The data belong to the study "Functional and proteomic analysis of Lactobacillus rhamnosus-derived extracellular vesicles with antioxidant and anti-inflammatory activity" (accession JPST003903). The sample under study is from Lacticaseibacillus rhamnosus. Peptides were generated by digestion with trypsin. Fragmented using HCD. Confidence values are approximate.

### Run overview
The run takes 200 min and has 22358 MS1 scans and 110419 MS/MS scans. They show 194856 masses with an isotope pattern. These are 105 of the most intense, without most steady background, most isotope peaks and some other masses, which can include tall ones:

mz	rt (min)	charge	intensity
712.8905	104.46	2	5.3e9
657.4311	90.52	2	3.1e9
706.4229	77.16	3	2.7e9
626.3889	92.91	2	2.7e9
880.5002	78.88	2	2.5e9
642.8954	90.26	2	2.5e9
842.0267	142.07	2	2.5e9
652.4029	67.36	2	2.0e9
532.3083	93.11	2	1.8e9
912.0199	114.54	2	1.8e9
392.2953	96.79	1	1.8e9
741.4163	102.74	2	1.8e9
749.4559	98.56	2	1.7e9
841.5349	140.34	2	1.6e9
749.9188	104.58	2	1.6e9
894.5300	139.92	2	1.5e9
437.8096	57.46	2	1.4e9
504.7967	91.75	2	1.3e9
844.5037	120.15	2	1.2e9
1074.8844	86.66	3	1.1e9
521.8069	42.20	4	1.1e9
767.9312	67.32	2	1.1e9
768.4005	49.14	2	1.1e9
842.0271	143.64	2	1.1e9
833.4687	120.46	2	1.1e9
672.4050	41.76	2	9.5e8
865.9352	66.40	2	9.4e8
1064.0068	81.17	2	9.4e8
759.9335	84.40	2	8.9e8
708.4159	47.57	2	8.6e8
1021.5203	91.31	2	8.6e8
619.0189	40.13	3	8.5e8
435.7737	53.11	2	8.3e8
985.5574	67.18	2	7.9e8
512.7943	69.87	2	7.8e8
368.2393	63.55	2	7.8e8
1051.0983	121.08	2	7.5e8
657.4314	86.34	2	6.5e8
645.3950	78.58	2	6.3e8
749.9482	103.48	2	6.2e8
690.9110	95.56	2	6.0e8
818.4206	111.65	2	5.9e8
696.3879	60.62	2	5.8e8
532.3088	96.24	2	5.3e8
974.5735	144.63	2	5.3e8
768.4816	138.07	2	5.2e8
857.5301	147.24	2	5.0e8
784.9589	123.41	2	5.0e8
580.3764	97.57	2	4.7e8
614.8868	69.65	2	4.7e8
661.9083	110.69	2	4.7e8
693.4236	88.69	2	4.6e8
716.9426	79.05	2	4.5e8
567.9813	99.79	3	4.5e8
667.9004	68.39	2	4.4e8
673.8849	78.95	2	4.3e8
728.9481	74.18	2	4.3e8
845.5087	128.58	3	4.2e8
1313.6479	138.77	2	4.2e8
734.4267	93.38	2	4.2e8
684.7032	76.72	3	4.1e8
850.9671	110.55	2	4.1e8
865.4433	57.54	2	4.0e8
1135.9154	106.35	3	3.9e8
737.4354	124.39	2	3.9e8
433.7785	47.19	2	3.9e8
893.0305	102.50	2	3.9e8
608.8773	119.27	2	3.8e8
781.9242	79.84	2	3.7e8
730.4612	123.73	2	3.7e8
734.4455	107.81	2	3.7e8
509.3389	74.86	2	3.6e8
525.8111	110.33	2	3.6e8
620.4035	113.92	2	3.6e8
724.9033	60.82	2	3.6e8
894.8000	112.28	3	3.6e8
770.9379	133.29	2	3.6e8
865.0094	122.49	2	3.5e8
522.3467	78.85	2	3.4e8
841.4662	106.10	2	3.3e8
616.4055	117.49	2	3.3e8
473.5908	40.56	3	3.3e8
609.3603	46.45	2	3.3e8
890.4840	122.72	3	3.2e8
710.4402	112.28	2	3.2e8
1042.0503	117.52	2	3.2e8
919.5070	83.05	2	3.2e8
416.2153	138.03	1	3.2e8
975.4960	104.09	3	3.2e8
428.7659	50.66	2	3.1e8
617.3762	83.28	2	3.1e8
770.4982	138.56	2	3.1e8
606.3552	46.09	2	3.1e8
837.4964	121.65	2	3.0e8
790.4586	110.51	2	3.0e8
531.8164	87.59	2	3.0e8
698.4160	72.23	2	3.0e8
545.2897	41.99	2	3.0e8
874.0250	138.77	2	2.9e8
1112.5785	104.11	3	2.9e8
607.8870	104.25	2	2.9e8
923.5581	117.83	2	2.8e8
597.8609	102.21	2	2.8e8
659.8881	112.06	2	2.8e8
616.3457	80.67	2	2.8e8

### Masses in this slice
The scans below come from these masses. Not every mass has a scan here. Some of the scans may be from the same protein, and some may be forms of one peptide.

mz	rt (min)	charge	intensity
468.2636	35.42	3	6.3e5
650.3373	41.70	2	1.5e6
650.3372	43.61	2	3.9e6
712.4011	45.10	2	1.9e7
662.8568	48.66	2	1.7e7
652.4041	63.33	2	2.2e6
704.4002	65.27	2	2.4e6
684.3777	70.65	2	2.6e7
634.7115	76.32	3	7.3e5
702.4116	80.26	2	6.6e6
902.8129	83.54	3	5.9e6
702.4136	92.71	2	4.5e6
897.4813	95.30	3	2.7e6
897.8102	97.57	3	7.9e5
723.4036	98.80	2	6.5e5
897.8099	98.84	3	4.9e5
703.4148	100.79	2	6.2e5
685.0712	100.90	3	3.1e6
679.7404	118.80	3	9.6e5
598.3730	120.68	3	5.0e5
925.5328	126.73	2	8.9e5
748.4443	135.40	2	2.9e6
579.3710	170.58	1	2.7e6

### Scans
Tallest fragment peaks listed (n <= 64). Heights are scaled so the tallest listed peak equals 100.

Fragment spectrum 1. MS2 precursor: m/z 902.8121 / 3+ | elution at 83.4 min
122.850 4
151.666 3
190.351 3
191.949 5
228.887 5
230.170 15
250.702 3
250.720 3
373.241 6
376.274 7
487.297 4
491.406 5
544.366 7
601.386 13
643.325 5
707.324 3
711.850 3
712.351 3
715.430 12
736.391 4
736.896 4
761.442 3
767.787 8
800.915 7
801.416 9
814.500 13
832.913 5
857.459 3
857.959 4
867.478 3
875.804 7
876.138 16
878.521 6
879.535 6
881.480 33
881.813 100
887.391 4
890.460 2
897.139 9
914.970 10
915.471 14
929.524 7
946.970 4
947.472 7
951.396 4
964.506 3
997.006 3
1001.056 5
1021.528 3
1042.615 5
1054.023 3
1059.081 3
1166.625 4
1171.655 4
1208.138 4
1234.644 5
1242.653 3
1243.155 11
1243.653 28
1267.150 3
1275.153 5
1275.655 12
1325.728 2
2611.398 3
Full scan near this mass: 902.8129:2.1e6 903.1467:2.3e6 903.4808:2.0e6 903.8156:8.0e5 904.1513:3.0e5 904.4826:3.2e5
Potential peptides:
* [+229.1629]-M[+15.9949]NTDEDK[+229.1629]NIEIDVNGPAK[+229.1629] [0.99]
What each peak is: y_1 = 376.27; y_3 = 544.37; y_4 = 601.39; y_5 = 715.43; y_6 = 814.50; y_7 = 929.52; y_8 = 1042.62; y_9 = 1171.66; y_12++ = 878.52; b_4 = 707.32; b_6 = 951.40; b_8++ = 711.85; b_10++ = 832.91; b_12++ = 946.97; b_4-CH4SO = 643.33; b_6-CH4SO = 887.39; parent-CH4SO+++ = 881.48; parent-NH3+++ = 897.14; cleaved tag = 230.17; b_8++ 13C = 712.35; parent-CH4SO+++ 13C = 881.81; b_12++ 13C = 947.47

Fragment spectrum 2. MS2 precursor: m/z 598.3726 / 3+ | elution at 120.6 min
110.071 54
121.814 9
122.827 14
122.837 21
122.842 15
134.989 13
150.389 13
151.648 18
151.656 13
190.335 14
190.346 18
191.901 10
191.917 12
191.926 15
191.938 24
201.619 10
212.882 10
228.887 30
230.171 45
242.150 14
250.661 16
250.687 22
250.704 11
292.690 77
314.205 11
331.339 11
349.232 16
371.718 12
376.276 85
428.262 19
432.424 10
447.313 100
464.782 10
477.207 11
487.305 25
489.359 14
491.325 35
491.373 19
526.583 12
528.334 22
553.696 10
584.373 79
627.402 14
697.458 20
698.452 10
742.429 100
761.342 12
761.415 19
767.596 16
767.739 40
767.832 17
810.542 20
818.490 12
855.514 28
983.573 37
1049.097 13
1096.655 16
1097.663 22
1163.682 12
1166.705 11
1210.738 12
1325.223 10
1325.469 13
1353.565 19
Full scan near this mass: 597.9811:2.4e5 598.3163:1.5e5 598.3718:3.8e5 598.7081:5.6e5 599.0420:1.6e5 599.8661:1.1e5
Potential peptides:
* [+229.1629]-LNAVDIQLLHAK[+229.1629] [0.99]
What each peak is: y_1 = 376.28; y_2 = 447.31; y_3 = 584.37; y_3++ = 292.69; y_4 = 697.46; y_4++ = 349.23; y_5 = 810.54; y_8 = 1166.71; b_3 = 528.33; b_4 = 627.40; b_5 = 742.43; b_6 = 855.51; b_7 = 983.57; b_8 = 1096.66; IQ internal = 242.15; imm. H = 110.07; cleaved tag = 230.17; b_8 13C = 1097.66

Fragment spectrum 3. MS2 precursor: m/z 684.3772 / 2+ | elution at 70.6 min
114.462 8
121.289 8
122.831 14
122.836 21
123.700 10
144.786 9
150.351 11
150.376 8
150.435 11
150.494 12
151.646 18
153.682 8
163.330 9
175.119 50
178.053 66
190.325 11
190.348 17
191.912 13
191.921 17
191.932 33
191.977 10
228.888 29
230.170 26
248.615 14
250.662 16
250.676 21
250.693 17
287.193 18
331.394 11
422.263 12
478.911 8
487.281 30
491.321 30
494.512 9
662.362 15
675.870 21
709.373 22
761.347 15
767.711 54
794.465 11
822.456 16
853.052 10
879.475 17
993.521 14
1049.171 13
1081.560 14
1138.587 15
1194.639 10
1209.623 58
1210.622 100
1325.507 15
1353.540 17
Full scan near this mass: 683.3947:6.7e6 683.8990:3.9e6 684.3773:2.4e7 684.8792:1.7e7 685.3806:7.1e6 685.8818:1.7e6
Potential peptides:
* [+229.1629]-GYGTTLGNSLR [0.99]
What each peak is: y_1 = 175.12; y_10 = 1081.56; b_1 = 287.19; b_5 = 709.37; b_6 = 822.46; b_7 = 879.48; b_8 = 993.52; a_2 = 422.26; a_6 = 794.47; parent-NH3++ = 675.87; cleaved tag = 230.17

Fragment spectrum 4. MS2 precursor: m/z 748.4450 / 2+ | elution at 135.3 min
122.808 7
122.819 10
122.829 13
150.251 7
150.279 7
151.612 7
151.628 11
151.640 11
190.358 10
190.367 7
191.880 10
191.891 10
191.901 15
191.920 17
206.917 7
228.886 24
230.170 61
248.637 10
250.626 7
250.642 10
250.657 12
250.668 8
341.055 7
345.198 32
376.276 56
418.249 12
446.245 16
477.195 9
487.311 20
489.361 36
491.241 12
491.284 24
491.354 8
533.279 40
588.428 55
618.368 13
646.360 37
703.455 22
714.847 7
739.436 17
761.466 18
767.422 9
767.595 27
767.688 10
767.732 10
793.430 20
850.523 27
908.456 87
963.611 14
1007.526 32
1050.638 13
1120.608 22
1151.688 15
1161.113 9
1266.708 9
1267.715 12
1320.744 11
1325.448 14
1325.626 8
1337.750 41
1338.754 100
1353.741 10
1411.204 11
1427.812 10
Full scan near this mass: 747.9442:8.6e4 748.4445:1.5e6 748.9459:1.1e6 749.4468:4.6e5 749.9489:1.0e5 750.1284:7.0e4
Potential peptides:
* [+229.1629]-DTSIFDVIK[+229.1629] [0.99]
What each peak is: y_1 = 376.28; y_2 = 489.36; y_3 = 588.43; y_4 = 703.46; y_5 = 850.52; y_6 = 963.61; y_7 = 1050.64; y_8 = 1151.69; b_1 = 345.20; b_2 = 446.25; b_3 = 533.28; b_4 = 646.36; b_5 = 793.43; b_6 = 908.46; b_7 = 1007.53; b_8 = 1120.61; a_2 = 418.25; a_4 = 618.37; parent-H2O++ = 739.44; cleaved tag = 230.17

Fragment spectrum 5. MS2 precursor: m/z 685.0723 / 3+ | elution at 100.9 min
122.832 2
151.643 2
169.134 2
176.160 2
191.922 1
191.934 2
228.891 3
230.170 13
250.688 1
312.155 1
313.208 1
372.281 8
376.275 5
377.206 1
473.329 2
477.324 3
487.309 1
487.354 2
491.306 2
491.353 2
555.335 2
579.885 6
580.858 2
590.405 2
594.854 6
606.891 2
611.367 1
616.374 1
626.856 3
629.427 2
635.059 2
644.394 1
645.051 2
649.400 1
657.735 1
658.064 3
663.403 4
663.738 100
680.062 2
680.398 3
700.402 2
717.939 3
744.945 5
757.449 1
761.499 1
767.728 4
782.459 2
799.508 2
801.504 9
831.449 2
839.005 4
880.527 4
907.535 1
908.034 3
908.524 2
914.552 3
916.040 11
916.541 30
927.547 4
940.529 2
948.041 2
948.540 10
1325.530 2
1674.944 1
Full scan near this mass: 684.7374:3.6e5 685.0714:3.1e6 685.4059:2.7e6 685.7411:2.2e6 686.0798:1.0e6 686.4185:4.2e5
Potential peptides:
* [+229.1629]-M[+15.9949]IEFEK[+229.1629]PNITK[+229.1629] [0.90]
What each peak is: y_1 = 376.28; y_2 = 477.32; y_3 = 590.41; y_5 = 801.50; y_6++ = 579.89; y_8++ = 717.94; y_9++ = 782.46; y_10++ = 839.01; b_1 = 377.21; b_6++ = 626.86; b_3-CH4SO = 555.34; b_5-CH4SO = 831.45; parent-CH4SO+++ = 663.74; cleaved tag = 230.17

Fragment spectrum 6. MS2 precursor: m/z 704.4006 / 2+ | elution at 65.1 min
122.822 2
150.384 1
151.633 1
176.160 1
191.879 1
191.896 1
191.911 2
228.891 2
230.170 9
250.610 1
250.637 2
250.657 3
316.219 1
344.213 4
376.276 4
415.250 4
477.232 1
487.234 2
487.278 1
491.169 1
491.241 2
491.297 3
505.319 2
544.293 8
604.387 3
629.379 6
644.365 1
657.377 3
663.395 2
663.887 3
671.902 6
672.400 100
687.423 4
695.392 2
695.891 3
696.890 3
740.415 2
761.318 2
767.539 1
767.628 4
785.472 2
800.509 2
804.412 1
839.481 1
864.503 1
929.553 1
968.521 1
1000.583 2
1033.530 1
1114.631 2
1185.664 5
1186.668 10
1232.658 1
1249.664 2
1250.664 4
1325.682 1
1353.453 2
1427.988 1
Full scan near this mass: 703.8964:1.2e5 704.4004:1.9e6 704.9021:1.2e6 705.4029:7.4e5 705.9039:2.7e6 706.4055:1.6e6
Potential peptides:
* [+229.1629]-NAEIM[+15.9949]VEK[+229.1629] [0.90]
What each peak is: y_1 = 376.28; y_2 = 505.32; y_3 = 604.39; y_5 = 864.50; b_1 = 344.21; b_2 = 415.25; b_3 = 544.29; b_4 = 657.38; b_5 = 804.41; y_4-CH4SO = 687.42; y_5-CH4SO = 800.51; y_6-CH4SO = 929.55; y_7-CH4SO = 1000.58; b_5-CH4SO = 740.42; b_6-CH4SO = 839.48; b_7-CH4SO = 968.52; a_1 = 316.22; a_4 = 629.38; parent-CH4SO++ = 672.40; parent-H2O++ = 695.39; parent-NH3++ = 695.89; cleaved tag = 230.17

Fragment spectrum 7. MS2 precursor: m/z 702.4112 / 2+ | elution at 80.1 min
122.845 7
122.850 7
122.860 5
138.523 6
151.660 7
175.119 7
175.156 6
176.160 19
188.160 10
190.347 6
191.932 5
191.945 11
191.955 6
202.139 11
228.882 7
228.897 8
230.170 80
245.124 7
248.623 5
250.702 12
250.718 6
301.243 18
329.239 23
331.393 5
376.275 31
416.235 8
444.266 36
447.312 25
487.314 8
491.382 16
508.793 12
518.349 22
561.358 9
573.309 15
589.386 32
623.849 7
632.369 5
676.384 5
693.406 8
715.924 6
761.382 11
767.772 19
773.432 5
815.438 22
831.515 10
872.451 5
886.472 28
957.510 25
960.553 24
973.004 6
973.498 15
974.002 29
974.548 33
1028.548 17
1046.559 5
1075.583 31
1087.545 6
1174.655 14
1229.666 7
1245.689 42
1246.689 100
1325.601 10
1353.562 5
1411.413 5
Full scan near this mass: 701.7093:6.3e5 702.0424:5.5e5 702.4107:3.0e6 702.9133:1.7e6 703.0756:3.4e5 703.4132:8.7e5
Potential peptides:
* [+229.1629]-VDEEIAAAK[+229.1629] [0.99]
What each peak is: y_1 = 376.28; y_2 = 447.31; y_3 = 518.35; y_4 = 589.39; y_6 = 831.52; y_7 = 960.55; y_8 = 1075.58; b_1 = 329.24; b_2 = 444.27; b_3 = 573.31; b_5 = 815.44; b_6 = 886.47; b_7 = 957.51; b_8 = 1028.55; a_1 = 301.24; parent-H2O++ = 693.41; cleaved tag = 230.17

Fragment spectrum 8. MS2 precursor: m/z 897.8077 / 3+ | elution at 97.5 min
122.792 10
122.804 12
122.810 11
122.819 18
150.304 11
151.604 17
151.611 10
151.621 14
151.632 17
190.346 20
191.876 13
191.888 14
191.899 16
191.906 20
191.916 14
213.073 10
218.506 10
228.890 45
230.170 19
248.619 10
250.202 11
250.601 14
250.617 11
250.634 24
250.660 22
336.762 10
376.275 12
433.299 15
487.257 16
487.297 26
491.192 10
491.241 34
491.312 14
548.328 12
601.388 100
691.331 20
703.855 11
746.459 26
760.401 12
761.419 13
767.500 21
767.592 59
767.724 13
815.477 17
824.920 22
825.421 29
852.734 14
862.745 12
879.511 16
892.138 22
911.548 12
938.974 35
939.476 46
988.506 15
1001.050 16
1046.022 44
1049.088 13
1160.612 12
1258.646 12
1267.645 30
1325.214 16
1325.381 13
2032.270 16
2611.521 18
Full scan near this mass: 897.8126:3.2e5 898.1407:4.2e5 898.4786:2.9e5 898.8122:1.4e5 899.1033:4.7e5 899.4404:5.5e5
Potential peptides:
* [+229.1629]-MNTDEDK[+229.1629]NIEIDVN[+0.9840]GPAK[+229.1629] [0.80]
What each peak is: y_1 = 376.28; y_4 = 601.39; y_6 = 815.48; y_14++ = 1001.05; b_4 = 691.33; b_8++ = 703.86; b_9++ = 760.40; b_10++ = 824.92; b_12++ = 938.97; b_13++ = 988.51; b_14++ = 1046.02; parent-NH3+++ = 892.14; cleaved tag = 230.17; b_10++ 13C = 825.42; b_12++ 13C = 939.48

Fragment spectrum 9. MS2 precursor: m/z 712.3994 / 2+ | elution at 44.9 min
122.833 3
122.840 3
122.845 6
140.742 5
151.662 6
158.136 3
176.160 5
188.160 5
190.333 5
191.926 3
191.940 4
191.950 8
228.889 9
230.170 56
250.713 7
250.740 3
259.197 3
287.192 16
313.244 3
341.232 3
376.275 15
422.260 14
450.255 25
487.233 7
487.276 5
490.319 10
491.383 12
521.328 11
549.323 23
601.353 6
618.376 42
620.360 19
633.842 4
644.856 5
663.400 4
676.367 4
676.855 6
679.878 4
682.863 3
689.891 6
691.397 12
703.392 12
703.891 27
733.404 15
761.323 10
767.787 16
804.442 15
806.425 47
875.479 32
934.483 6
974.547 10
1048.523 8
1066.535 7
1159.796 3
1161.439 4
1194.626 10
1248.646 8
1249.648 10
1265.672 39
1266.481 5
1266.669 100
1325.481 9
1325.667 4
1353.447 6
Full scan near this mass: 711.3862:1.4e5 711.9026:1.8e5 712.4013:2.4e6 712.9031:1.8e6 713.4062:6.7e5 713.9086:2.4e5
Potential peptides:
* [+229.1629]-GYVAADQNK[+229.1629] [0.99]
What each peak is: y_1 = 376.28; y_2 = 490.32; y_3 = 618.38; y_4 = 733.40; y_5 = 804.44; y_6 = 875.48; y_7 = 974.55; b_1 = 287.19; b_2 = 450.26; b_3 = 549.32; b_4 = 620.36; b_5 = 691.40; b_6 = 806.43; b_7 = 934.48; b_8 = 1048.52; y_3-NH3 = 601.35; a_1 = 259.20; a_2 = 422.26; a_3 = 521.33; a_5 = 663.40; parent-H2O++ = 703.39; parent-NH3++ = 703.89; cleaved tag = 230.17

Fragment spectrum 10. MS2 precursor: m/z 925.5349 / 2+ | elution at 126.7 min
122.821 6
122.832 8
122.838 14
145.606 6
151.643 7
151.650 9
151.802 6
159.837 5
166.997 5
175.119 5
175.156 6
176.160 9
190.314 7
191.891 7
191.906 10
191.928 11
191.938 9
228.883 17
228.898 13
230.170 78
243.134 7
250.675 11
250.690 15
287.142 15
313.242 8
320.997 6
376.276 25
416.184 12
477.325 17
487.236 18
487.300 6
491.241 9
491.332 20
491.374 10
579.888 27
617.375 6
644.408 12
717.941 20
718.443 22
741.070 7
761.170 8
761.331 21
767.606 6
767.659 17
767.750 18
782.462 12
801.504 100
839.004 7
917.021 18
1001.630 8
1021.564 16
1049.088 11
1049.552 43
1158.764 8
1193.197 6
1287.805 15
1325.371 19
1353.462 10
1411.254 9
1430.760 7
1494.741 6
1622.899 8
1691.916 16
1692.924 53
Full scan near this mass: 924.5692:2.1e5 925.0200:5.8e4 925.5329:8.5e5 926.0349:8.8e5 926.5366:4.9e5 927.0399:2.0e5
Against scan 5, the neutral mass is about 203.14 Da lighter. Recurring here: scan 5's y_1, y_2, y_5, y_6++, y_8++, y_9++ and y_10++.
Potential peptides:
* [+42.0106]-MIEFEK[+229.1629]PNITK[+229.1629] [0.99]
What each peak is: y_1 = 376.28; y_2 = 477.33; y_5 = 801.50; y_6 = 1158.76; y_6++ = 579.89; y_7 = 1287.81; y_7++ = 644.41; y_8++ = 717.94; y_9++ = 782.46; y_10++ = 839.00; b_2 = 287.14; b_3 = 416.18; b_6 = 1049.55; a_6 = 1021.56; parent-NH3++ = 917.02; cleaved tag = 230.17; y_8++ 13C = 718.44

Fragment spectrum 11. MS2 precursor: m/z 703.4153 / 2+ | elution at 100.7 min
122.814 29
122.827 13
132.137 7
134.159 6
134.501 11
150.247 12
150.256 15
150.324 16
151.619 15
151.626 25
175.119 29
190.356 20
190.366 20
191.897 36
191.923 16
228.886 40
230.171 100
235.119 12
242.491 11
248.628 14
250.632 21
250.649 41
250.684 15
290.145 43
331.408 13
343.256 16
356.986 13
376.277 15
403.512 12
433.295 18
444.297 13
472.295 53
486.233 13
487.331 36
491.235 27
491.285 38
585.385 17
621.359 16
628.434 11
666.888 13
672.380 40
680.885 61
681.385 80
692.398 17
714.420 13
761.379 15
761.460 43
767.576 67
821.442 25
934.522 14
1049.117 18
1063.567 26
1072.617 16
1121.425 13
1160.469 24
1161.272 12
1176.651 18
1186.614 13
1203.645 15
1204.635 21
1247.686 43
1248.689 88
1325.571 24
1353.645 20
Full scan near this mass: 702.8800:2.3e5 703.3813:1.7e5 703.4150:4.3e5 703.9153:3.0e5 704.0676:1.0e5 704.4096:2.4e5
Potential peptides:
* [+229.1629]-LEIEAGMGK[+229.1629] [0.90]
What each peak is: y_1 = 376.28; y_2 = 433.30; y_4 = 621.36; y_5 = 692.40; y_6 = 821.44; y_7 = 934.52; y_8 = 1063.57; b_1 = 343.26; b_2 = 472.30; b_3 = 585.39; b_4 = 714.42; a_2 = 444.30; cleaved tag = 230.17

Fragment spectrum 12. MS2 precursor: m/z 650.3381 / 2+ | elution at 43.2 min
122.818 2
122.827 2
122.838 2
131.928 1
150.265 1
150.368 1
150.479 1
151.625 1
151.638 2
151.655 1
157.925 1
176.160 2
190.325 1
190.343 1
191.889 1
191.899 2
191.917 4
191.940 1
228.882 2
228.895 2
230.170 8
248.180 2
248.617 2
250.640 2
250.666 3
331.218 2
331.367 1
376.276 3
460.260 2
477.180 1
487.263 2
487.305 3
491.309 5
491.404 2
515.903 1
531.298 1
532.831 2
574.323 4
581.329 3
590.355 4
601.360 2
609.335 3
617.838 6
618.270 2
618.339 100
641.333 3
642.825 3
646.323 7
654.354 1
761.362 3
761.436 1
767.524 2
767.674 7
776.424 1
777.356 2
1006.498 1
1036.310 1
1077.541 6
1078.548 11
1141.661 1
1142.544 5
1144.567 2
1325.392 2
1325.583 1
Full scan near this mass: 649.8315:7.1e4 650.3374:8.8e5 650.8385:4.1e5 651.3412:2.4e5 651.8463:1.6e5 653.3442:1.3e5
Potential peptides:
* [+229.1629]-TEADMM[+15.9949]K[+229.1629] [0.70]
* [+229.1629]-TEADM[+15.9949]MK[+229.1629] [0.20]
The peaks do not settle the modification site.
What each peak is under the best match: y_1 = 376.28; y_3 = 654.35; b_1 = 331.22; b_2 = 460.26; b_3 = 531.30; b_4 = 646.32; y_3-CH4SO = 590.36; parent-CH4SO++ = 618.34; parent-H2O++ = 641.33; cleaved tag = 230.17

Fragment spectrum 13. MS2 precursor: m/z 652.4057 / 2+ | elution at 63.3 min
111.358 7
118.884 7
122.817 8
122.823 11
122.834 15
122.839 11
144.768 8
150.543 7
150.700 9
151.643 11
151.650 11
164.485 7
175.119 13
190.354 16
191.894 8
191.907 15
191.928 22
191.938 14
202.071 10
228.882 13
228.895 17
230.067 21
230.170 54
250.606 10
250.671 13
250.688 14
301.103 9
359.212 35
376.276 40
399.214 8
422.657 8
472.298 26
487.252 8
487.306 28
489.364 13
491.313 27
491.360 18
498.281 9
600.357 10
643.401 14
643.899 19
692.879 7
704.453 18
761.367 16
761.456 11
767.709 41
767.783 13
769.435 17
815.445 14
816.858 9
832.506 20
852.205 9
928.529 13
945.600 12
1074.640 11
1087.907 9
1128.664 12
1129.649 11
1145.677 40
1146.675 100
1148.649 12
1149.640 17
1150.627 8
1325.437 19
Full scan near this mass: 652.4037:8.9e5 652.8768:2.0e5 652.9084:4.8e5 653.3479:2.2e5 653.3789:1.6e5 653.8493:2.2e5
Potential peptides:
* [+229.1629]-EIQSQLK[+229.1629] [0.95]
What each peak is: y_1 = 376.28; y_2 = 489.36; y_4 = 704.45; y_5 = 832.51; y_6 = 945.60; b_1 = 359.21; b_2 = 472.30; b_3 = 600.36; b_5 = 815.45; b_6 = 928.53; parent-H2O++ = 643.40; parent-NH3++ = 643.90; cleaved tag = 230.17

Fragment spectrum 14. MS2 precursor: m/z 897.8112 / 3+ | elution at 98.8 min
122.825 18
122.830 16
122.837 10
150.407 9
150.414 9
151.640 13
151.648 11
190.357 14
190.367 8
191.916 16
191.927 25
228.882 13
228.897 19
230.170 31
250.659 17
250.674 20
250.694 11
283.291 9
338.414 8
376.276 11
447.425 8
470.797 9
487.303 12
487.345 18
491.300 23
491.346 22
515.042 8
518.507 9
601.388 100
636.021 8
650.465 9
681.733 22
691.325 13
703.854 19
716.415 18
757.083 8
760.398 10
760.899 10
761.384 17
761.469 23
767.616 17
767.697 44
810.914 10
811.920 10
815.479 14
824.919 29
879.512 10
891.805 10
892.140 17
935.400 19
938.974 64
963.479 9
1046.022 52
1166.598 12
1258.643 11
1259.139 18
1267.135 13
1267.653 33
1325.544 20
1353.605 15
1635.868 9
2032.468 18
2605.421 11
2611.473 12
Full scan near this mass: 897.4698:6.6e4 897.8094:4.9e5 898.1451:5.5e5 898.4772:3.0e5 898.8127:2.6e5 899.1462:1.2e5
Potential peptides:
* [+229.1629]-MNTDEDK[+229.1629]NIEIDVN[+0.9840]GPAK[+229.1629] [0.99]
What each peak is: y_1 = 376.28; y_4 = 601.39; y_5 = 716.42; y_6 = 815.48; b_4 = 691.33; b_6 = 935.40; b_8++ = 703.85; b_9++ = 760.40; b_10++ = 824.92; b_12++ = 938.97; b_14++ = 1046.02; parent-H2O+++ = 891.81; parent-NH3+++ = 892.14; cleaved tag = 230.17; b_9++ 13C = 760.90

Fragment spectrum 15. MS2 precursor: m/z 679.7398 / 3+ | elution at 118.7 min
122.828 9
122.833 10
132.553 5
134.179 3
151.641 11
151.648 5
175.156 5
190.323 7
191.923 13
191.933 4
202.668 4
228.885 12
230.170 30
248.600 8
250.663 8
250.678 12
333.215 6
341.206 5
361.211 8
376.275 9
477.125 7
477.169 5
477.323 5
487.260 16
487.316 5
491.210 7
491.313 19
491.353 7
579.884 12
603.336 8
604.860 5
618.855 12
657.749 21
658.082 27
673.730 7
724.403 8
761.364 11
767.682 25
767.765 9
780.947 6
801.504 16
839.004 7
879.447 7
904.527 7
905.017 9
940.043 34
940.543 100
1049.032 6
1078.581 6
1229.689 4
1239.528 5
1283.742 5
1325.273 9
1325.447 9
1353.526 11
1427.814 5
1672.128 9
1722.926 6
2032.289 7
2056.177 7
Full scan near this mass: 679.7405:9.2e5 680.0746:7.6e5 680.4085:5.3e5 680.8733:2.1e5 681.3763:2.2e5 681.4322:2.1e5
Compared with scan 5, this peptide measures about 16.00 Da lighter. Recurring here: that scan's y_1, y_2, y_5, y_6++ and y_10++. Shifted by that mass, divided by the ion's charge: that scan's b_1 to 361.21, b_6++ to 618.86.
Potential peptides:
* [+229.1629]-MIEFEK[+229.1629]PNITK[+229.1629] [0.99]
What each peak is: y_1 = 376.28; y_2 = 477.32; y_5 = 801.50; y_6++ = 579.88; y_10++ = 839.00; b_1 = 361.21; b_3 = 603.34; b_5 = 879.45; b_6++ = 618.86; b_8++ = 724.40; b_9++ = 780.95; a_1 = 333.22; parent-H2O+++ = 673.73; cleaved tag = 230.17

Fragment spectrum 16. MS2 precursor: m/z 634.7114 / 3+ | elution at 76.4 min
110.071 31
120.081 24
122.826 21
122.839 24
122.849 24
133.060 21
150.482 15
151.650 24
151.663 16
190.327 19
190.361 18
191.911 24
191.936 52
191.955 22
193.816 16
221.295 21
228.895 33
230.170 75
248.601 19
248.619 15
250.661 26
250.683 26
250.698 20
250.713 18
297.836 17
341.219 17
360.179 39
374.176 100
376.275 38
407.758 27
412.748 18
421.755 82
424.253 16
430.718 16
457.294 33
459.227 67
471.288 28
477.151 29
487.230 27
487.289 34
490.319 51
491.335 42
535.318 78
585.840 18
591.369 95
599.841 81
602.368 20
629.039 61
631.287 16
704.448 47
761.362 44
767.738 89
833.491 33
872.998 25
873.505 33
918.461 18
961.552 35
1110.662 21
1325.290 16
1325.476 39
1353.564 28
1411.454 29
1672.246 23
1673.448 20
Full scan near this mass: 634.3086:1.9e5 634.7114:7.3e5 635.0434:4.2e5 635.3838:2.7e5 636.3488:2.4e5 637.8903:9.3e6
Potential peptides:
* [+229.1629]-RAGINTVQELTNK[+229.1629] [0.99]
What each peak is: y_1 = 376.28; y_2 = 490.32; y_3 = 591.37; y_4 = 704.45; y_5 = 833.49; y_6 = 961.55; b_6++ = 421.76; b_7++ = 471.29; b_8++ = 535.32; b_9++ = 599.84; b_6-H2O++ = 412.75; parent-NH3+++ = 629.04; cleaved tag = 230.17

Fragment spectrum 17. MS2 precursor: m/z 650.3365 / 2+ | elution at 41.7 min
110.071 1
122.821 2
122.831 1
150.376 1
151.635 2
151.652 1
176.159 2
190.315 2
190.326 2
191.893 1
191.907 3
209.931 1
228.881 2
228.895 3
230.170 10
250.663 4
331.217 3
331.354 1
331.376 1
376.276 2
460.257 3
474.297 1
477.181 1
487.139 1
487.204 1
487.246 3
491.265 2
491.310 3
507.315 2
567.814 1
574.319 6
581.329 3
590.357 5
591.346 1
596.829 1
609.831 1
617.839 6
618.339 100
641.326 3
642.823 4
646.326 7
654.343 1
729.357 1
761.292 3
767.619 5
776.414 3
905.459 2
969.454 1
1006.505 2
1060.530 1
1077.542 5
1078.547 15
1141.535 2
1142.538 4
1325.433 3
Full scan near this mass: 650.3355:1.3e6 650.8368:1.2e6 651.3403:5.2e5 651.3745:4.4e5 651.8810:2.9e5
Potential peptides:
* [+229.1629]-TEADM[+15.9949]MK[+229.1629] [0.85]
What each peak is: y_1 = 376.28; y_2 = 507.32; y_3 = 654.34; y_6 = 969.45; b_1 = 331.22; b_2 = 460.26; b_4 = 646.33; y_5-CH4SO = 776.41; y_6-CH4SO = 905.46; b_5-CH4SO = 729.36; parent-CH4SO++ = 618.34; parent-H2O++ = 641.33; cleaved tag = 230.17

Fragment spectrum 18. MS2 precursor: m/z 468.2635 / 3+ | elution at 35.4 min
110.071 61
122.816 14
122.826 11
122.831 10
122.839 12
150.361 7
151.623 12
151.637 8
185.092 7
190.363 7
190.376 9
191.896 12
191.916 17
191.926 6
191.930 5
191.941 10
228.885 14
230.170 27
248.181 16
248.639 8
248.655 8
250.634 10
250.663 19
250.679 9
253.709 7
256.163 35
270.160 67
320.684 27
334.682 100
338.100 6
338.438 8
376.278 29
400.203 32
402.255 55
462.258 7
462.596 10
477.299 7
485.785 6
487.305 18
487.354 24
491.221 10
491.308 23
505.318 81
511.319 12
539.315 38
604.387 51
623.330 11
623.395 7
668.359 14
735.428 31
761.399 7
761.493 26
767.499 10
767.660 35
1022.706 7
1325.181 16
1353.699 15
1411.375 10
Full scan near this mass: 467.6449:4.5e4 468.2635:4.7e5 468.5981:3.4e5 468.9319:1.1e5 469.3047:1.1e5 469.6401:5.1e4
Potential peptides:
* [+229.1629]-TAHEMVEK[+229.1629] [0.99]
What each peak is: y_1 = 376.28; y_2 = 505.32; y_3 = 604.39; y_4 = 735.43; b_2 = 402.26; b_3 = 539.32; b_3++ = 270.16; b_4 = 668.36; b_4++ = 334.68; b_5++ = 400.20; y_2-H2O = 487.31; a_3 = 511.32; parent-H2O+++ = 462.26; imm. H = 110.07; cleaved tag = 230.17; parent-H2O+++ 13C = 462.60

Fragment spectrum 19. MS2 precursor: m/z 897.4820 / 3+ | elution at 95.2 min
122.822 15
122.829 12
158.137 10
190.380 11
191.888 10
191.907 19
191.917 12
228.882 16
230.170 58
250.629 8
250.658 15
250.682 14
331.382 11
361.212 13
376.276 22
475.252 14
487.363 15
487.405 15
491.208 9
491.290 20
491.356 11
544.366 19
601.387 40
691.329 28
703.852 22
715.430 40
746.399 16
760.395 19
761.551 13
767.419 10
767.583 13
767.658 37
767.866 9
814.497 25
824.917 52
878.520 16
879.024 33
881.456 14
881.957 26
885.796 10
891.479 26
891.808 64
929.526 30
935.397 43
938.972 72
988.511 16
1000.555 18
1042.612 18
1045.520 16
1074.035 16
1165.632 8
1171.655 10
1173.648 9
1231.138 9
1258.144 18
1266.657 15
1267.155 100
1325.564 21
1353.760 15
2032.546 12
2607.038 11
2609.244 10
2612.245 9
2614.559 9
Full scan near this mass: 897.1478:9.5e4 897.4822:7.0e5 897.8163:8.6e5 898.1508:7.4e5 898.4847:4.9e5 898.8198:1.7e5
Against scan 14, this peptide measures about 0.99 Da lighter. The peaks in common include scan 14's b_4, b_6, b_8++, b_9++, b_10++, b_12++, y_1 and y_4. Moved by the same mass, divided by the ion's charge: that scan's b_14++ to 1045.52, y_5 to 715.43, y_6 to 814.50.
Potential peptides:
* [+229.1629]-MNTDEDK[+229.1629]NIEIDVNGPAK[+229.1629] [0.99]
What each peak is: y_1 = 376.28; y_3 = 544.37; y_4 = 601.39; y_5 = 715.43; y_6 = 814.50; y_7 = 929.53; y_8 = 1042.61; y_9 = 1171.66; y_12++ = 878.52; y_14++ = 1000.56; b_1 = 361.21; b_2 = 475.25; b_4 = 691.33; b_6 = 935.40; b_8++ = 703.85; b_9++ = 760.40; b_10++ = 824.92; b_11++ = 881.46; b_12++ = 938.97; b_13++ = 988.51; b_14++ = 1045.52; b_15++ = 1074.04; parent-H2O+++ = 891.48; parent-NH3+++ = 891.81; cleaved tag = 230.17; y_12++ 13C = 879.02; b_11++ 13C = 881.96

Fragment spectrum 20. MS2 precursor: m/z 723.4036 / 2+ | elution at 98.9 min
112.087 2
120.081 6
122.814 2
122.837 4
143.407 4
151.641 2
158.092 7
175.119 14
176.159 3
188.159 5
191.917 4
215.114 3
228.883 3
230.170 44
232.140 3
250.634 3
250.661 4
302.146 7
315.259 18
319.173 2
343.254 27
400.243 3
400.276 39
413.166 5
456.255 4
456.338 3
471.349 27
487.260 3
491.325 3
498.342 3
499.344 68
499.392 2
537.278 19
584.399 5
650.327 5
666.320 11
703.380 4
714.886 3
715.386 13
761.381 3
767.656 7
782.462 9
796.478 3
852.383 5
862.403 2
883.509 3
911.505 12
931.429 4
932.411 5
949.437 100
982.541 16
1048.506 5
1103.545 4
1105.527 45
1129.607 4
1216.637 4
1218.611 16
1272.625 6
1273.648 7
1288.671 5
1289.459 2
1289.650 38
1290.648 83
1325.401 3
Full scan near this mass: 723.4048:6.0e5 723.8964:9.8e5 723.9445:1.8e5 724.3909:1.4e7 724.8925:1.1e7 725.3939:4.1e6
Potential peptides:
* [+229.1629]-ILQPDSTWTR [0.90]
What each peak is: y_1 = 175.12; y_5 = 650.33; y_7 = 862.40; y_9 = 1103.55; b_1 = 343.25; b_2 = 456.34; b_3 = 584.40; b_5 = 796.48; b_6 = 883.51; y_1-NH3 = 158.09; a_1 = 315.26; parent-NH3++ = 714.89; imm. R-NH3 = 112.09; cleaved tag = 230.17
Likely also present: [+229.1629]-LGVPGEEAFSGR (2+, m/z 724.39): y_2 = 232.14; y_3 = 319.17; b_2 = 400.28; b_3 = 499.34; y_5 = 537.28; y_6 = 666.32; b_6 = 782.46; y_8 = 852.38; b_7 = 911.51; y_9 = 949.44; b_8 = 982.54; y_10 = 1048.51; y_11 = 1105.53; b_9 = 1129.61; b_10 = 1216.64

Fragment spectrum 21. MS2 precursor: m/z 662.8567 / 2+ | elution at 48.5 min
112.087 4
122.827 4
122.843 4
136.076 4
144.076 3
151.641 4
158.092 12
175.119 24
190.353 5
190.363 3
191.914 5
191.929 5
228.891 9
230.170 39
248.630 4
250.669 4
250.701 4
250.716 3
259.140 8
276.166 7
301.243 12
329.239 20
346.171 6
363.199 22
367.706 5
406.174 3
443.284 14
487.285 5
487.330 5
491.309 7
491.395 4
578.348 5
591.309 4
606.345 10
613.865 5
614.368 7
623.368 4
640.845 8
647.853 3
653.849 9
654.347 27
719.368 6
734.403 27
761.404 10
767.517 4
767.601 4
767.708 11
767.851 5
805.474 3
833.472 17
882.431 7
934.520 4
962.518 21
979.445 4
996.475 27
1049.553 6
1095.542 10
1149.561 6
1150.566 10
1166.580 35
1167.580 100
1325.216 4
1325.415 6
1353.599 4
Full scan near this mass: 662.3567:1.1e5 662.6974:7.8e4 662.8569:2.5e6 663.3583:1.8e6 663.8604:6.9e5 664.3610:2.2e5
Potential peptides:
* [+229.1629]-VNYQVESTR [0.99]
What each peak is: y_1 = 175.12; y_2 = 276.17; y_3 = 363.20; y_5 = 591.31; y_6 = 719.37; y_7 = 882.43; y_8 = 996.48; b_1 = 329.24; b_2 = 443.28; b_3 = 606.35; b_4 = 734.40; b_5 = 833.47; b_6 = 962.52; b_7 = 1049.55; y_1-NH3 = 158.09; y_2-NH3 = 259.14; y_3-NH3 = 346.17; y_8-NH3 = 979.45; a_1 = 301.24; a_3 = 578.35; a_5 = 805.47; a_6 = 934.52; parent-H2O++ = 653.85; parent-NH3++ = 654.35; NYQ internal = 406.17; imm. R-NH3 = 112.09; imm. Y = 136.08; cleaved tag = 230.17

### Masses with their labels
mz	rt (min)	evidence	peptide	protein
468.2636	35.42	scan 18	[+229.1629]-TAHEMVEK[+229.1629]	ppk
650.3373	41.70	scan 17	[+229.1629]-TEADM[+15.9949]MK[+229.1629]	rpoA
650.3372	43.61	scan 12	[+229.1629]-TEADMM[+15.9949]K[+229.1629] (site uncertain)	rpoA
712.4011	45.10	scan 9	[+229.1629]-GYVAADQNK[+229.1629]	rpoA
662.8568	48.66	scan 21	[+229.1629]-VNYQVESTR	rpoA
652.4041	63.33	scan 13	[+229.1629]-EIQSQLK[+229.1629]	ppk
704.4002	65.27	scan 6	[+229.1629]-NAEIM[+15.9949]VEK[+229.1629]	rpoA
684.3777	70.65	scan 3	[+229.1629]-GYGTTLGNSLR	rpoA
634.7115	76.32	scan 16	[+229.1629]-RAGINTVQELTNK[+229.1629]	rpoA
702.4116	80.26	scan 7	[+229.1629]-VDEEIAAAK[+229.1629]	ppk
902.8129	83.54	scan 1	[+229.1629]-M[+15.9949]NTDEDK[+229.1629]NIEIDVNGPAK[+229.1629]	rpoA
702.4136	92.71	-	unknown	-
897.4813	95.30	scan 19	[+229.1629]-MNTDEDK[+229.1629]NIEIDVNGPAK[+229.1629]	rpoA
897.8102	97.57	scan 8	[+229.1629]-MNTDEDK[+229.1629]NIEIDVN[+0.9840]GPAK[+229.1629] (uncertain)	rpoA, if the peptide is right
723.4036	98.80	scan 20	[+229.1629]-ILQPDSTWTR	ppk
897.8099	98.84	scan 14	[+229.1629]-MNTDEDK[+229.1629]NIEIDVN[+0.9840]GPAK[+229.1629]	rpoA
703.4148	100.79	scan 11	[+229.1629]-LEIEAGMGK[+229.1629]	ppk
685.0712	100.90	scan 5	[+229.1629]-M[+15.9949]IEFEK[+229.1629]PNITK[+229.1629]	rpoA
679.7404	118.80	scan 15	[+229.1629]-MIEFEK[+229.1629]PNITK[+229.1629]	rpoA
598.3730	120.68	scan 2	[+229.1629]-LNAVDIQLLHAK[+229.1629]	ppk
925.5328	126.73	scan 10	[+42.0106]-MIEFEK[+229.1629]PNITK[+229.1629]	rpoA
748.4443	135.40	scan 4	[+229.1629]-DTSIFDVIK[+229.1629]	ppk
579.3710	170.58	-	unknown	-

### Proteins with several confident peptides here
- Scans 1, 3, 5, 6, 9, 10, 12, 14, 15, 16, 17, 19 and 21: 8 peptides of DNA-directed RNA polymerase subunit alpha (rpoA, A0A0E3CQ94). These scans cover residues 1-11, 29-39, 87-104, 145-153, 174-182, 231-238 and 266-285 of its 312 residues. Scan 8 may belong here too.
- Scans 2, 4, 7, 11, 13, 18 and 20: 7 peptides of Polyphosphate kinase (ppk, A0A508YH37). These scans cover residues 90-97, 110-121, 250-256, 266-274, 331-339, 520-528 and 655-664 of its 720 residues.